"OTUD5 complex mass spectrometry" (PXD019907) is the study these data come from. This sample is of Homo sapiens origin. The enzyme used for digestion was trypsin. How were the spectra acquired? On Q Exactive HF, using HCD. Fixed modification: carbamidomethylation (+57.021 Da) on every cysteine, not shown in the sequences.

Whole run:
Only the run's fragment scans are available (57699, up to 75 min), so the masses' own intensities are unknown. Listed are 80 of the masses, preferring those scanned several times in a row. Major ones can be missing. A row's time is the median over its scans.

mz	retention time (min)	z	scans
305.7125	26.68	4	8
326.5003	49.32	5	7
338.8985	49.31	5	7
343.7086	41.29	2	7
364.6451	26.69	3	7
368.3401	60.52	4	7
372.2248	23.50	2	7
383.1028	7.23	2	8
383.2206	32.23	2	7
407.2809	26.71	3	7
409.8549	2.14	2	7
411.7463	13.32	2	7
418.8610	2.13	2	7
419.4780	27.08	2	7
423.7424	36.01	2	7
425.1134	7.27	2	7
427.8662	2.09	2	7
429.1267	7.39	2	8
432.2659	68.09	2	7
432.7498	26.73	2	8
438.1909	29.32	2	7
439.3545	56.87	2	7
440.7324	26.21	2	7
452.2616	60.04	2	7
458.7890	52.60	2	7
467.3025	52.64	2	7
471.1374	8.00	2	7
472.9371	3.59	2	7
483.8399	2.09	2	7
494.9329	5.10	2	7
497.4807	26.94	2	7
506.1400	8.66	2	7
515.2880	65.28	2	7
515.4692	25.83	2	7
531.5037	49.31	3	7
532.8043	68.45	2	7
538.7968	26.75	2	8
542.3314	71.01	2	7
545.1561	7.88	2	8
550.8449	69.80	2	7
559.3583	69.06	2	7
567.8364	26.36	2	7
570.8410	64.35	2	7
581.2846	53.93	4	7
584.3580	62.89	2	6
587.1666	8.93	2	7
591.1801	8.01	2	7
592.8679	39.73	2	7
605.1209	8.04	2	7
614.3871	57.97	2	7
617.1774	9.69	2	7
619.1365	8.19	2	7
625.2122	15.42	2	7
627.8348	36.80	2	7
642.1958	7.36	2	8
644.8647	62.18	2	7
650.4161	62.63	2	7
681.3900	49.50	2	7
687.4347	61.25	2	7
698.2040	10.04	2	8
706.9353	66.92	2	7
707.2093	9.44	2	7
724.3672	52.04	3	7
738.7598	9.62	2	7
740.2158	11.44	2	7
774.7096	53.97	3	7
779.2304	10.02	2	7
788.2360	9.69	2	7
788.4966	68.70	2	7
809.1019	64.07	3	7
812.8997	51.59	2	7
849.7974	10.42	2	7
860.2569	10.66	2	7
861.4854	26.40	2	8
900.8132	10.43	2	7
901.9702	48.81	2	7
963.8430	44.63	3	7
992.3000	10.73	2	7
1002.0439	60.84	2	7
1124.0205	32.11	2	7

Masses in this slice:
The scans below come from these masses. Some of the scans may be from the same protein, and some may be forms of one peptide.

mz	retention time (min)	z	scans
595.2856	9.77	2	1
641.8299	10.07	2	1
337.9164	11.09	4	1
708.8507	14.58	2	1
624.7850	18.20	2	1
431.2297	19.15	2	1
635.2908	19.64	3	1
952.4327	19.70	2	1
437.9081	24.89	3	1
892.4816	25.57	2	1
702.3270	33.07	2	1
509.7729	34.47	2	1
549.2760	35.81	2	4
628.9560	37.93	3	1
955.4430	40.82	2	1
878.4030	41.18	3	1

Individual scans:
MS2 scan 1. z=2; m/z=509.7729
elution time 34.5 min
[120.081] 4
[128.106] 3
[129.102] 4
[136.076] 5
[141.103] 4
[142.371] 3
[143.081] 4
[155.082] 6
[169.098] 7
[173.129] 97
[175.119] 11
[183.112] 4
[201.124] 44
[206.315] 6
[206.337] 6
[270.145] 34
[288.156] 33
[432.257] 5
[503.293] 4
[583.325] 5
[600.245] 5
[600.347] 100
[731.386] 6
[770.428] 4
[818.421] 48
Putative peptide: SLSMPASLGR
Match confidence: 0.99
Not ruled out: none found
Protein: Matrin-3 (MATR3, P43243)
Peak labels: [(600.347, "y6"), (173.129, "a2"), (818.421, "y8"), (201.124, "b2"), (270.145, "b3-H2O"), (288.156, "b3"), (175.119, "y1"), (169.098, "int. PA"), (731.386, "y7"), (432.257, "y4"), (583.325, "y6-NH3"), (141.103, "int. PA-CO"), (503.293, "y5"), (183.112, "b2-H2O")]

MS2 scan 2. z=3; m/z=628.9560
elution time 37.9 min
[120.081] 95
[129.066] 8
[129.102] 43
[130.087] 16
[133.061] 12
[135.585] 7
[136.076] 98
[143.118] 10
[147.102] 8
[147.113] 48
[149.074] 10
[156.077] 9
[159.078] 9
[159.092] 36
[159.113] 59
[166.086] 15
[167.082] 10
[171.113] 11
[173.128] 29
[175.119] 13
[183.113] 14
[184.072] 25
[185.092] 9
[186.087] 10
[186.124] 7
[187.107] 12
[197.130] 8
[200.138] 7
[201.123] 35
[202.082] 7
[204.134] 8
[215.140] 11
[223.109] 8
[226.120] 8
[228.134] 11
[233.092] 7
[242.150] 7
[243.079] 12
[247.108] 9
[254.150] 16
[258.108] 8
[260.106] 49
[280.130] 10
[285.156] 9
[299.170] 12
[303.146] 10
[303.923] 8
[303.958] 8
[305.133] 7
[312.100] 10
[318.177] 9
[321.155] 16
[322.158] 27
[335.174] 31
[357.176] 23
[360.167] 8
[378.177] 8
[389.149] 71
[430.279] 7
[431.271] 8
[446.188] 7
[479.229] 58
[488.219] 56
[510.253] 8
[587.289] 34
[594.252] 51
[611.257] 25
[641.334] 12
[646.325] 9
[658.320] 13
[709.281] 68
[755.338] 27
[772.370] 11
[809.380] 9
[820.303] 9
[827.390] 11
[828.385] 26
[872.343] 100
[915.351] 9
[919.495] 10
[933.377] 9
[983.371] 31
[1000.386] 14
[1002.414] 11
Putative peptide: MQEVVANLQYDDGSGMK
Match confidence: 0.99
Not ruled out: none found
Protein: DNA damage-binding protein 1 (DDB1, Q16531)
Peak labels: [(872.343, "y8"), (136.076, "imm. Y"), (389.149, "b3"), (709.281, "y7"), (479.229, "y5"), (488.219, "b4"), (594.252, "y6"), (260.106, "b2"), (147.113, "y1"), (129.102, "y1-H2O"), (587.289, "b5"), (983.371, "y9-NH3"), (335.174, "y3"), (755.338, "b7-NH3"), (184.072, "int. GSG-H2O"), (357.176, "int. QEV"), (130.087, "y1-NH3"), (1000.386, "y9"), (658.320, "b6"), (243.079, "b2-NH3"), (299.170, "int. ANL"), (171.113, "int. VA"), (772.370, "b7"), (228.134, "int. NL"), (143.118, "int. VA-CO"), (186.087, "int. AN"), (285.156, "int. VAN"), (258.108, "int. QE"), (202.082, "int. GSG"), (200.138, "int. NL-CO"), (242.150, "int. LQ")]

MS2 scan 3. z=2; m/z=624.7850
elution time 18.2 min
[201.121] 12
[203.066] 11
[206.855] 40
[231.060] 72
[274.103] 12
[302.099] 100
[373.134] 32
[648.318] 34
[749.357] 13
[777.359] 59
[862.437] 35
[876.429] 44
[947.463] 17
Putative peptide: DDAAVETAEEAK
Match confidence: 0.90
Not ruled out: none found
Protein: Biogenesis of lysosome-related organelles complex 1 subunit 2 (BLOC1S2, Q6QNY1)
Peak labels: [(302.099, "b3"), (231.060, "b2"), (777.359, "y7"), (876.429, "y8"), (648.318, "y6"), (373.134, "b4"), (947.463, "y9"), (274.103, "a3"), (201.121, "y2-NH3"), (203.066, "a2")]

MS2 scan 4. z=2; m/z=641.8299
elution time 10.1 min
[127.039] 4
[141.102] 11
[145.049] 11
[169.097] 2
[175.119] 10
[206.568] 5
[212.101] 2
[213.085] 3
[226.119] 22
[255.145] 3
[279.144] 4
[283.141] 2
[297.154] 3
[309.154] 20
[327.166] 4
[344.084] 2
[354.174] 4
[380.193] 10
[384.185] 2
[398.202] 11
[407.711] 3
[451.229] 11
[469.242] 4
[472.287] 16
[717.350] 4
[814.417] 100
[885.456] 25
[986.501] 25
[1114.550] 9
Putative peptide: APQTAPSAQQQR
Match confidence: 0.99
Not ruled out: none found
Protein: Calcium-responsive transactivator (SS18L1, O75177)
Peak labels: [(814.417, "y7"), (986.501, "y9"), (885.456, "y8"), (226.119, "int. PQ"), (309.154, "int. PQT-H2O"), (398.202, "b4"), (451.229, "b5-H2O"), (141.102, "a2"), (380.193, "b4-H2O"), (175.119, "y1"), (1114.550, "y10"), (327.166, "int. PQT"), (469.242, "b5"), (279.144, "b3-H2O"), (717.350, "y6"), (407.711, "y7^2"), (297.154, "b3"), (169.097, "b2"), (384.185, "int. PSAQ")]

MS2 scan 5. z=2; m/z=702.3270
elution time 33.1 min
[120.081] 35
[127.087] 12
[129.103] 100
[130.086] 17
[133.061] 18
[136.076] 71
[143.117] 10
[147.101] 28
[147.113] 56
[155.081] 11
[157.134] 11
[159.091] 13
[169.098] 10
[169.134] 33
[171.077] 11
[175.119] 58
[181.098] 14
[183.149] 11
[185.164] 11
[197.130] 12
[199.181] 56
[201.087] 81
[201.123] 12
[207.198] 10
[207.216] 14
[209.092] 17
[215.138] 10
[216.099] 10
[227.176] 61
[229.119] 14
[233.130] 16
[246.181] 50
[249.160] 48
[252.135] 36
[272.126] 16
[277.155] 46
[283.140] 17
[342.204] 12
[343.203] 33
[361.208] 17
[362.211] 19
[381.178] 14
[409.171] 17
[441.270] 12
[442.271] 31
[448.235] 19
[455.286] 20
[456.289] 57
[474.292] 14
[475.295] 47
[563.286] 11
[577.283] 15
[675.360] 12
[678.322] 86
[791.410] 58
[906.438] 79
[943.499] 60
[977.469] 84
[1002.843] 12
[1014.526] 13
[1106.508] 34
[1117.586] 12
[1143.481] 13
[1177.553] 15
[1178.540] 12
Putative peptide: EPAEADITELCR
Match confidence: 0.99
Not ruled out: none found
Protein: Biogenesis of lysosome-related organelles complex 1 subunit 2 (BLOC1S2, Q6QNY1)
Peak labels: [(678.322, "y5"), (977.469, "y8"), (906.438, "y7"), (175.119, "y1"), (791.410, "y6"), (1106.508, "y9"), (448.235, "y3"), (209.092, "b2-H2O"), (409.171, "b4-H2O"), (272.126, "int. AEA"), (577.283, "y4"), (1177.553, "y10")]

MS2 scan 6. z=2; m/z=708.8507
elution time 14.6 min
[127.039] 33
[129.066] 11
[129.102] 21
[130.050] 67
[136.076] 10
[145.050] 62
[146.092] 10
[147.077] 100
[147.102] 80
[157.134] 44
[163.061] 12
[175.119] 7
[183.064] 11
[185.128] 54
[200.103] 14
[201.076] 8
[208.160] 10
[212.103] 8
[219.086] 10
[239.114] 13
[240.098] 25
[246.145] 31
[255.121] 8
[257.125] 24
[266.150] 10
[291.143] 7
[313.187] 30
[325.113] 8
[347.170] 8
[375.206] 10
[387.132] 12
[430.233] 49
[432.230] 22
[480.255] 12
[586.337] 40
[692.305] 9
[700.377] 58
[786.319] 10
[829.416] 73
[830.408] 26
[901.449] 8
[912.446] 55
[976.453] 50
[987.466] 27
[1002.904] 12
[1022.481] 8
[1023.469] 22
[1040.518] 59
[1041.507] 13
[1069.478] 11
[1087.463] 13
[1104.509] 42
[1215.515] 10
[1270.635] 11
Putative peptide: LAQQM(ox)ENRPSVQ
Match confidence: 0.99
Not ruled out: none found
Protein: Chromatin target of PRMT1 protein (CHTOP, Q9Y3Y2)
Peak labels: [(147.077, "y1"), (829.416, "y7"), (130.050, "y1-NH3"), (1040.518, "y9-CH4SO"), (700.377, "y6"), (185.128, "b2"), (976.453, "y8"), (430.233, "y4"), (157.134, "a2"), (1104.509, "y9"), (586.337, "y5"), (246.145, "y2"), (313.187, "b3"), (987.466, "b8"), (257.125, "int. QQ"), (200.103, "int. AQ"), (1270.635, "b11"), (129.066, "y1-H2O")]

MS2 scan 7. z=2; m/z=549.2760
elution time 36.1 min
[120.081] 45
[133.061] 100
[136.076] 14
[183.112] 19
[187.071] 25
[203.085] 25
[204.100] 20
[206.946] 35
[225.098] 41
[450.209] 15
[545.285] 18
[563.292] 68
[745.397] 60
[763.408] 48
Putative peptide: HSAPGLLSMAN
Match confidence: 0.99
Not ruled out: none found
Protein: Peptidyl-prolyl cis-trans isomerase H (PPIH, O43447)
Peak labels: [(133.061, "y1"), (563.292, "b6"), (745.397, "b8-H2O"), (763.408, "b8"), (225.098, "b2"), (187.071, "y2-NH3"), (203.085, "int. MA"), (204.100, "y2"), (545.285, "b6-H2O"), (450.209, "b5")]

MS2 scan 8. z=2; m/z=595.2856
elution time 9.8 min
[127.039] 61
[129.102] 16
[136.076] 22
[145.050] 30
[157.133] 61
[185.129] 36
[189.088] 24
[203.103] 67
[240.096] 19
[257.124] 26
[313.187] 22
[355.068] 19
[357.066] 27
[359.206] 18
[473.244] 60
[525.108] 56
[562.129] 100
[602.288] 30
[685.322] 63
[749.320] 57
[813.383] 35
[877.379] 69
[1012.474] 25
Compared with scan 6, the neutral mass is about 227.13 Da lighter. Recurring here: scan 6's b2 and b3. Moved by the same mass: that scan's y4 to 203.103 (y2 here), y5 to 359.206 (y3 here), y6 to 473.244 (y4 here), y7 to 602.288 (y5 here), y8 to 749.320 (y6 here).
Putative peptide: LAQQM(ox)ENRPS
Match confidence: 0.99
Not ruled out: none found
Protein: Chromatin target of PRMT1 protein (CHTOP, Q9Y3Y2)
Peak labels: [(877.379, "y7"), (203.103, "y2"), (685.322, "y6-CH4SO"), (157.133, "a2"), (473.244, "y4"), (749.320, "y6"), (185.129, "b2"), (813.383, "y7-CH4SO"), (602.288, "y5"), (257.124, "int. QQ"), (1012.474, "y9-CH4SO"), (313.187, "b3"), (359.206, "y3")]

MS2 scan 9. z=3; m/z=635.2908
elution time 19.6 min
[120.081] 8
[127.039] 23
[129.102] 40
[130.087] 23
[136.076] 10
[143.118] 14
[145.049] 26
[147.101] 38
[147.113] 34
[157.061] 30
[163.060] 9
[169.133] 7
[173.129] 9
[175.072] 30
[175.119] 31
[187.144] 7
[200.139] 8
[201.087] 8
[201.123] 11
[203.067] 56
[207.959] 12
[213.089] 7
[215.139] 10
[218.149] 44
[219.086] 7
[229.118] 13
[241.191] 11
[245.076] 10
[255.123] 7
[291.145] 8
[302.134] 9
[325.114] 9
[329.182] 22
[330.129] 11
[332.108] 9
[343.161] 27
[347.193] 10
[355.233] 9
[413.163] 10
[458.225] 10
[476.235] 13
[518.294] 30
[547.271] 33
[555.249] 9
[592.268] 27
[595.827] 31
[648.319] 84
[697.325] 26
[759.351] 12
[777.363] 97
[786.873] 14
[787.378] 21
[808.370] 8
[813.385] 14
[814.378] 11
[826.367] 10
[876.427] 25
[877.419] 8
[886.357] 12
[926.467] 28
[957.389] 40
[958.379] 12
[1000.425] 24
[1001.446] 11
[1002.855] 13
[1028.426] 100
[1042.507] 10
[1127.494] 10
Compared with scan 3, this peptide measures about 655.30 Da heavier. Recurring here: that scan's y6, y7 and y8. Moved by the same mass: that scan's b2 to 886.357 (b8 here), b3 to 957.389 (b9 here), b4 to 1028.426 (b10 here).
Putative peptide: SDEPARDDAAVETAEEAK
Match confidence: 0.99
Not ruled out: none found
Protein: Biogenesis of lysosome-related organelles complex 1 subunit 2 (BLOC1S2, Q6QNY1)
Peak labels: [(1028.426, "b10"), (777.363, "y7"), (648.319, "y6"), (203.067, "b2"), (218.149, "y2"), (129.102, "y1-H2O"), (957.389, "b9"), (147.113, "y1"), (547.271, "y5"), (175.072, "a2"), (876.427, "y8"), (1000.425, "a10"), (130.087, "y1-NH3"), (329.182, "y3-H2O"), (787.378, "y15^2 isotope"), (786.873, "y15^2"), (476.235, "y4"), (229.118, "int. VE"), (886.357, "b8"), (759.351, "y7-H2O"), (330.129, "int. AEE"), (201.123, "y2-NH3"), (1127.494, "b11"), (413.163, "int. DEPA"), (347.193, "y3"), (245.076, "int. DE"), (458.225, "y4-H2O"), (555.249, "b11-H2O^2"), (332.108, "b3"), (302.134, "int. ETA"), (201.087, "int. AE"), (200.139, "y2-H2O")]

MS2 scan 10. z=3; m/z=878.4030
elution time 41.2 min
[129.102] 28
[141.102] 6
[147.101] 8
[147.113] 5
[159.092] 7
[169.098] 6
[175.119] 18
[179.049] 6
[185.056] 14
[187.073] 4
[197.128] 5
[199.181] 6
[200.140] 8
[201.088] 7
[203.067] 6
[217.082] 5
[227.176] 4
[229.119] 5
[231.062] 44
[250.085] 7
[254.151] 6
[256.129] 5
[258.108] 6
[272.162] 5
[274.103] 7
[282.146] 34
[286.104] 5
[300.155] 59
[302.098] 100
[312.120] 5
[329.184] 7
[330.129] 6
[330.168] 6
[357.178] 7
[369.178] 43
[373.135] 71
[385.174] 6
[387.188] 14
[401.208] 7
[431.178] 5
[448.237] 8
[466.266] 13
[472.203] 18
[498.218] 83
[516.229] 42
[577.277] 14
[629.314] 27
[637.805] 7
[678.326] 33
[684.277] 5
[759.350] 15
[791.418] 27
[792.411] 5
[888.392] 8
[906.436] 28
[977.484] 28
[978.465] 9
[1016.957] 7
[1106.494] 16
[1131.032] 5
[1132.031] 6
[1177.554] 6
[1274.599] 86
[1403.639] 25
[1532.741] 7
Against scan 5, this peptide measures about 1229.55 Da heavier. Shared peaks include scan 5's y1, y3, y4, y5, y6, y7, y8 and y10.
Putative peptide: DDAAVETAEEAKEPAEADITELCR
Match confidence: 0.99
Not ruled out: none found
Protein: Biogenesis of lysosome-related organelles complex 1 subunit 2 (BLOC1S2, Q6QNY1)
Peak labels: [(302.098, "b3"), (1274.599, "y11"), (373.135, "b4"), (300.155, "int. AVE"), (231.062, "b2"), (369.178, "int. PAEA"), (282.146, "int. AVE-H2O"), (678.326, "y5"), (977.484, "y8"), (906.436, "y7"), (791.418, "y6"), (1403.639, "y12"), (472.203, "b5"), (175.119, "y1"), (577.277, "y4"), (448.237, "y3"), (200.140, "int. AK"), (201.088, "int. AE"), (329.184, "int. EAK"), (357.178, "int. DAAV"), (637.805, "y11^2"), (274.103, "a3"), (169.098, "int. PA"), (1177.554, "y10"), (330.129, "int. AEE"), (330.168, "int. VET"), (258.108, "int. DAA"), (203.067, "a2"), (141.102, "int. PA-CO"), (312.120, "int. AEE-H2O"), (229.119, "int. VE"), (1131.032, "y20^2"), (431.178, "int. ETAE"), (684.277, "b7-H2O"), (187.073, "int. DA")]

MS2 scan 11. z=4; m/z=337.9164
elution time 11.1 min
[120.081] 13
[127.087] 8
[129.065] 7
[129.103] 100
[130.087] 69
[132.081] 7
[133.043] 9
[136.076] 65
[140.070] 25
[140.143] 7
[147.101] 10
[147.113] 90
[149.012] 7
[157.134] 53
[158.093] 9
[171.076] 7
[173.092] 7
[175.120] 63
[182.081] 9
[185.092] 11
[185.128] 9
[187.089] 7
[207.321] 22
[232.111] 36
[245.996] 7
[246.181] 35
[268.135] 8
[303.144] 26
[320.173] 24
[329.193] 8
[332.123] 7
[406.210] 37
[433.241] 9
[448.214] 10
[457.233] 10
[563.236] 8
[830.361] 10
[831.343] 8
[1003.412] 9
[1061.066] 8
Putative peptide: YRHSDGNLCVK
Match confidence: 0.99
Not ruled out: none found
Protein: Signal recognition particle 9 kDa protein (SRP9, P49458)
Peak labels: [(129.103, "y1-H2O"), (147.113, "y1"), (130.087, "y1-NH3"), (136.076, "imm. Y"), (406.210, "y3"), (246.181, "y2"), (303.144, "b2-NH3"), (320.173, "b2"), (457.233, "b3"), (830.361, "b7"), (133.043, "imm. C(cam)")]

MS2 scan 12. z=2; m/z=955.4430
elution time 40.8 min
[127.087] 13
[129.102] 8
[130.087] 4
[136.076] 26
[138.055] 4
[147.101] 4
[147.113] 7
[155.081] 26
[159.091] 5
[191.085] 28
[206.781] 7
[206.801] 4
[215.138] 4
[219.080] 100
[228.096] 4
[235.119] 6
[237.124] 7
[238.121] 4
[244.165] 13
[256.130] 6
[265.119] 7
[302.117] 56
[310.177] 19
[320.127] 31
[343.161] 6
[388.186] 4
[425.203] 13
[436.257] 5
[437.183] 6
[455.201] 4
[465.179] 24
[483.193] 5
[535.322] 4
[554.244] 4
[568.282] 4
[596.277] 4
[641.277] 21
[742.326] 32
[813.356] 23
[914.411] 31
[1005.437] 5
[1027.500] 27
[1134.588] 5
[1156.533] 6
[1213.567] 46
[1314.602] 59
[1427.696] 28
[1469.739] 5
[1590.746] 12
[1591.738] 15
Putative peptide: M(ox)ATYLTGELTATSEDYK
Match confidence: 0.99
Not ruled out: none found
Protein: Biogenesis of lysosome-related organelles complex 1 subunit 2 (BLOC1S2, Q6QNY1)
Peak labels: [(219.080, "b2"), (1314.602, "y12"), (302.117, "b3-H2O"), (1213.567, "y11"), (742.326, "y6"), (320.127, "b3"), (914.411, "y8"), (1427.696, "y13"), (191.085, "a2"), (1027.500, "y9"), (136.076, "imm. Y"), (155.081, "b2-CH4SO"), (465.179, "b4-H2O"), (813.356, "y7"), (641.277, "y5"), (310.177, "y2"), (1591.738, "y14 isotope"), (425.203, "y3"), (1590.746, "y14"), (129.102, "y1-H2O"), (265.119, "int. TY"), (237.124, "int. TY-CO"), (147.113, "y1"), (1156.533, "y10"), (256.130, "b3-CH4SO"), (483.193, "b4"), (596.277, "b5"), (568.282, "a5"), (554.244, "y4"), (130.087, "y1-NH3"), (215.138, "int. LT")]

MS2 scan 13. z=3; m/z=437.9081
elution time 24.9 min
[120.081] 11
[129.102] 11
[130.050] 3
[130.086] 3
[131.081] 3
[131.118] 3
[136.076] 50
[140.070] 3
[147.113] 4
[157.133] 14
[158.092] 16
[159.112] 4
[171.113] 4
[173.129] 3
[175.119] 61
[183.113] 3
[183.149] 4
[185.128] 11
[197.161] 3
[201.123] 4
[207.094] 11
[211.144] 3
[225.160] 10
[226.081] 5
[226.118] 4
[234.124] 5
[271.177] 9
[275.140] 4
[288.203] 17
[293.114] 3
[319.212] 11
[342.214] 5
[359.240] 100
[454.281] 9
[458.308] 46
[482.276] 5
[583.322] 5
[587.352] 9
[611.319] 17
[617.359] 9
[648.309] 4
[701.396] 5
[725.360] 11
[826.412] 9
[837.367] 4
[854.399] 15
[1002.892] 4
Putative peptide: EYLRYEVALR
Match confidence: 0.50
Not ruled out: EYLRYVEALR, probability 0.20
The peaks leave doubt about the order of one residue pair.
Peak labels under the best match: [(359.240, "y3"), (175.119, "y1"), (136.076, "imm. Y"), (458.308, "y4"), (288.203, "y2"), (158.092, "y1-NH3"), (854.399, "b6"), (157.133, "int. AL-CO"), (725.360, "b5"), (185.128, "int. AL"), (587.352, "y5"), (826.412, "a6"), (271.177, "y2-NH3"), (342.214, "y3-NH3"), (583.322, "y9-NH3^2"), (171.113, "int. VA"), (293.114, "b2")]

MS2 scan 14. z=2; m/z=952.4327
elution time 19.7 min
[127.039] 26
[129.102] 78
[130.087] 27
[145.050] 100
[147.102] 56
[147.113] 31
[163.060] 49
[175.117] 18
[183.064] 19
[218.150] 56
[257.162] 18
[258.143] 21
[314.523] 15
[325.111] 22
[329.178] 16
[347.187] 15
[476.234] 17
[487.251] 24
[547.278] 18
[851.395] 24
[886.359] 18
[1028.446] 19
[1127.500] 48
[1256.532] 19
Same neutral mass as scan 9, in a different charge state and at about the same time. Shared peaks include scan 9's b8, b10, b11, y1, y2, y3, y4 and y5.
Putative peptide: SDEPARDDAAVETAEEAK
Match confidence: 0.99
Not ruled out: none found
Protein: Biogenesis of lysosome-related organelles complex 1 subunit 2 (BLOC1S2, Q6QNY1)
Peak labels: [(129.102, "y1-H2O"), (218.150, "y2"), (1127.500, "b11"), (147.113, "y1"), (130.087, "y1-NH3"), (851.395, "y16^2"), (1256.532, "b12"), (1028.446, "b10"), (886.359, "b8"), (547.278, "y5"), (476.234, "y4"), (329.178, "y3-H2O"), (347.187, "y3")]

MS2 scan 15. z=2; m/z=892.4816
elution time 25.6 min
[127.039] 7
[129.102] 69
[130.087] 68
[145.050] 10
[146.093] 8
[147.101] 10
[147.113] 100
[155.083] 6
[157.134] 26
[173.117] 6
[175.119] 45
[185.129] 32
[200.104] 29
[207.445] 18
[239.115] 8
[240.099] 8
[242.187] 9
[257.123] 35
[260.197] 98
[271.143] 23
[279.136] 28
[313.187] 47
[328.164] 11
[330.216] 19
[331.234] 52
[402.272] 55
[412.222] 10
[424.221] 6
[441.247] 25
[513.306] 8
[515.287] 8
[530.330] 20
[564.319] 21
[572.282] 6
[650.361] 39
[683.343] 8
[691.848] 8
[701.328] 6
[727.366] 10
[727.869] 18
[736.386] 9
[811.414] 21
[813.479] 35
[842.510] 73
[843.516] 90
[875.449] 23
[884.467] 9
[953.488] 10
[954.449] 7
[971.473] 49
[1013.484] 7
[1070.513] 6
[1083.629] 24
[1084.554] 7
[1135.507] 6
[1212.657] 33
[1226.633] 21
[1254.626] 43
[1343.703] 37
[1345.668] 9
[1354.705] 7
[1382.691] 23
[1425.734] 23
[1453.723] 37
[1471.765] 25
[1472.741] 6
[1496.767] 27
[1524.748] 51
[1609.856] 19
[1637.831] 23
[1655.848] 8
Relative to scan 6, this peptide measures about 367.26 Da heavier. The peaks in common include scan 6's b2 and b3. Shifted by that mass: that scan's y8 to 1343.703 (y12 here), y9 to 1471.765 (y13 here).
Putative peptide: LAQQMENRPSVQAALK
Match confidence: 0.99
Not ruled out: none found
Protein: Chromatin target of PRMT1 protein (CHTOP, Q9Y3Y2)
Peak labels: [(147.113, "y1"), (260.197, "y2"), (129.102, "y1-H2O"), (130.087, "y1-NH3"), (402.272, "y4"), (331.234, "y3"), (1524.748, "b14"), (971.473, "b8"), (313.187, "b3"), (1254.626, "b11"), (1343.703, "y12"), (1453.723, "b13"), (813.479, "y8"), (257.123, "int. QQ"), (1212.657, "y11"), (185.129, "b2"), (200.104, "int. AQ"), (1496.767, "a14"), (157.134, "a2"), (441.247, "b4"), (1471.765, "y13"), (1083.629, "y10"), (271.143, "int. QAA"), (1637.831, "b15"), (1382.691, "b12"), (1425.734, "a13"), (1226.633, "a11"), (530.330, "y5"), (1609.856, "a15"), (727.869, "y13-NH3^2"), (328.164, "int. AQQ"), (412.222, "int. PSVQ"), (727.366, "b13^2"), (736.386, "y13^2"), (242.187, "y2-H2O"), (691.848, "b12^2"), (513.306, "y5-NH3"), (954.449, "b8-NH3"), (701.328, "b6"), (572.282, "b5"), (424.221, "b4-NH3")]

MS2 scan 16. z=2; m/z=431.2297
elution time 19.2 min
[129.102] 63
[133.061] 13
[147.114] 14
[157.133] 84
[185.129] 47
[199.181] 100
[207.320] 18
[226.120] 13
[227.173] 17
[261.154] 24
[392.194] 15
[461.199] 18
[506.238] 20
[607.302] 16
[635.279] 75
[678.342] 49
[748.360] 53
Putative peptide: LLENMNK
Match confidence: 0.99
Not ruled out: none found
Protein: Biogenesis of lysosome-related organelles complex 1 subunit 2 (BLOC1S2, Q6QNY1)
Peak labels: [(199.181, "a2"), (635.279, "y5"), (129.102, "y1-H2O"), (748.360, "y6"), (261.154, "y2"), (506.238, "y4"), (227.173, "b2"), (392.194, "y3"), (147.114, "y1")]

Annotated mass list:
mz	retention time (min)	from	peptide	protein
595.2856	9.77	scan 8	LAQQM(ox)ENRPS	CHTOP
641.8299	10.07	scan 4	APQTAPSAQQQR	SS18L1
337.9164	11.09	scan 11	YRHSDGNLCVK	SRP9
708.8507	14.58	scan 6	LAQQM(ox)ENRPSVQ	CHTOP
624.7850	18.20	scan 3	DDAAVETAEEAK	BLOC1S2
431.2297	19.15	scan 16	LLENMNK	BLOC1S2
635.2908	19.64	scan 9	SDEPARDDAAVETAEEAK	BLOC1S2
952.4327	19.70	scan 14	SDEPARDDAAVETAEEAK	BLOC1S2
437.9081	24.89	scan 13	EYLRYEVALR (uncertain)	-
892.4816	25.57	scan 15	LAQQMENRPSVQAALK	CHTOP
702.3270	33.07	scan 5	EPAEADITELCR	BLOC1S2
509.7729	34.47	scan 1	SLSMPASLGR	MATR3
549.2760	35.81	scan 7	HSAPGLLSMAN	PPIH
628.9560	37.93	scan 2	MQEVVANLQYDDGSGMK	DDB1
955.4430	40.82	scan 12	M(ox)ATYLTGELTATSEDYK	BLOC1S2
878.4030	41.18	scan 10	DDAAVETAEEAKEPAEADITELCR	BLOC1S2

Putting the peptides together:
- Scans 3, 5, 9, 10, 12, 14 and 16: 6 peptides of Biogenesis of lysosome-related organelles complex 1 subunit 2 (BLOC1S2, Q6QNY1). These scans cover residues 13-42 and 48-71 of its 142 residues.
- Scans 6, 8 and 15: 3 peptides of Chromatin target of PRMT1 protein (CHTOP, Q9Y3Y2). These scans cover residues 55-70 of its 248 residues.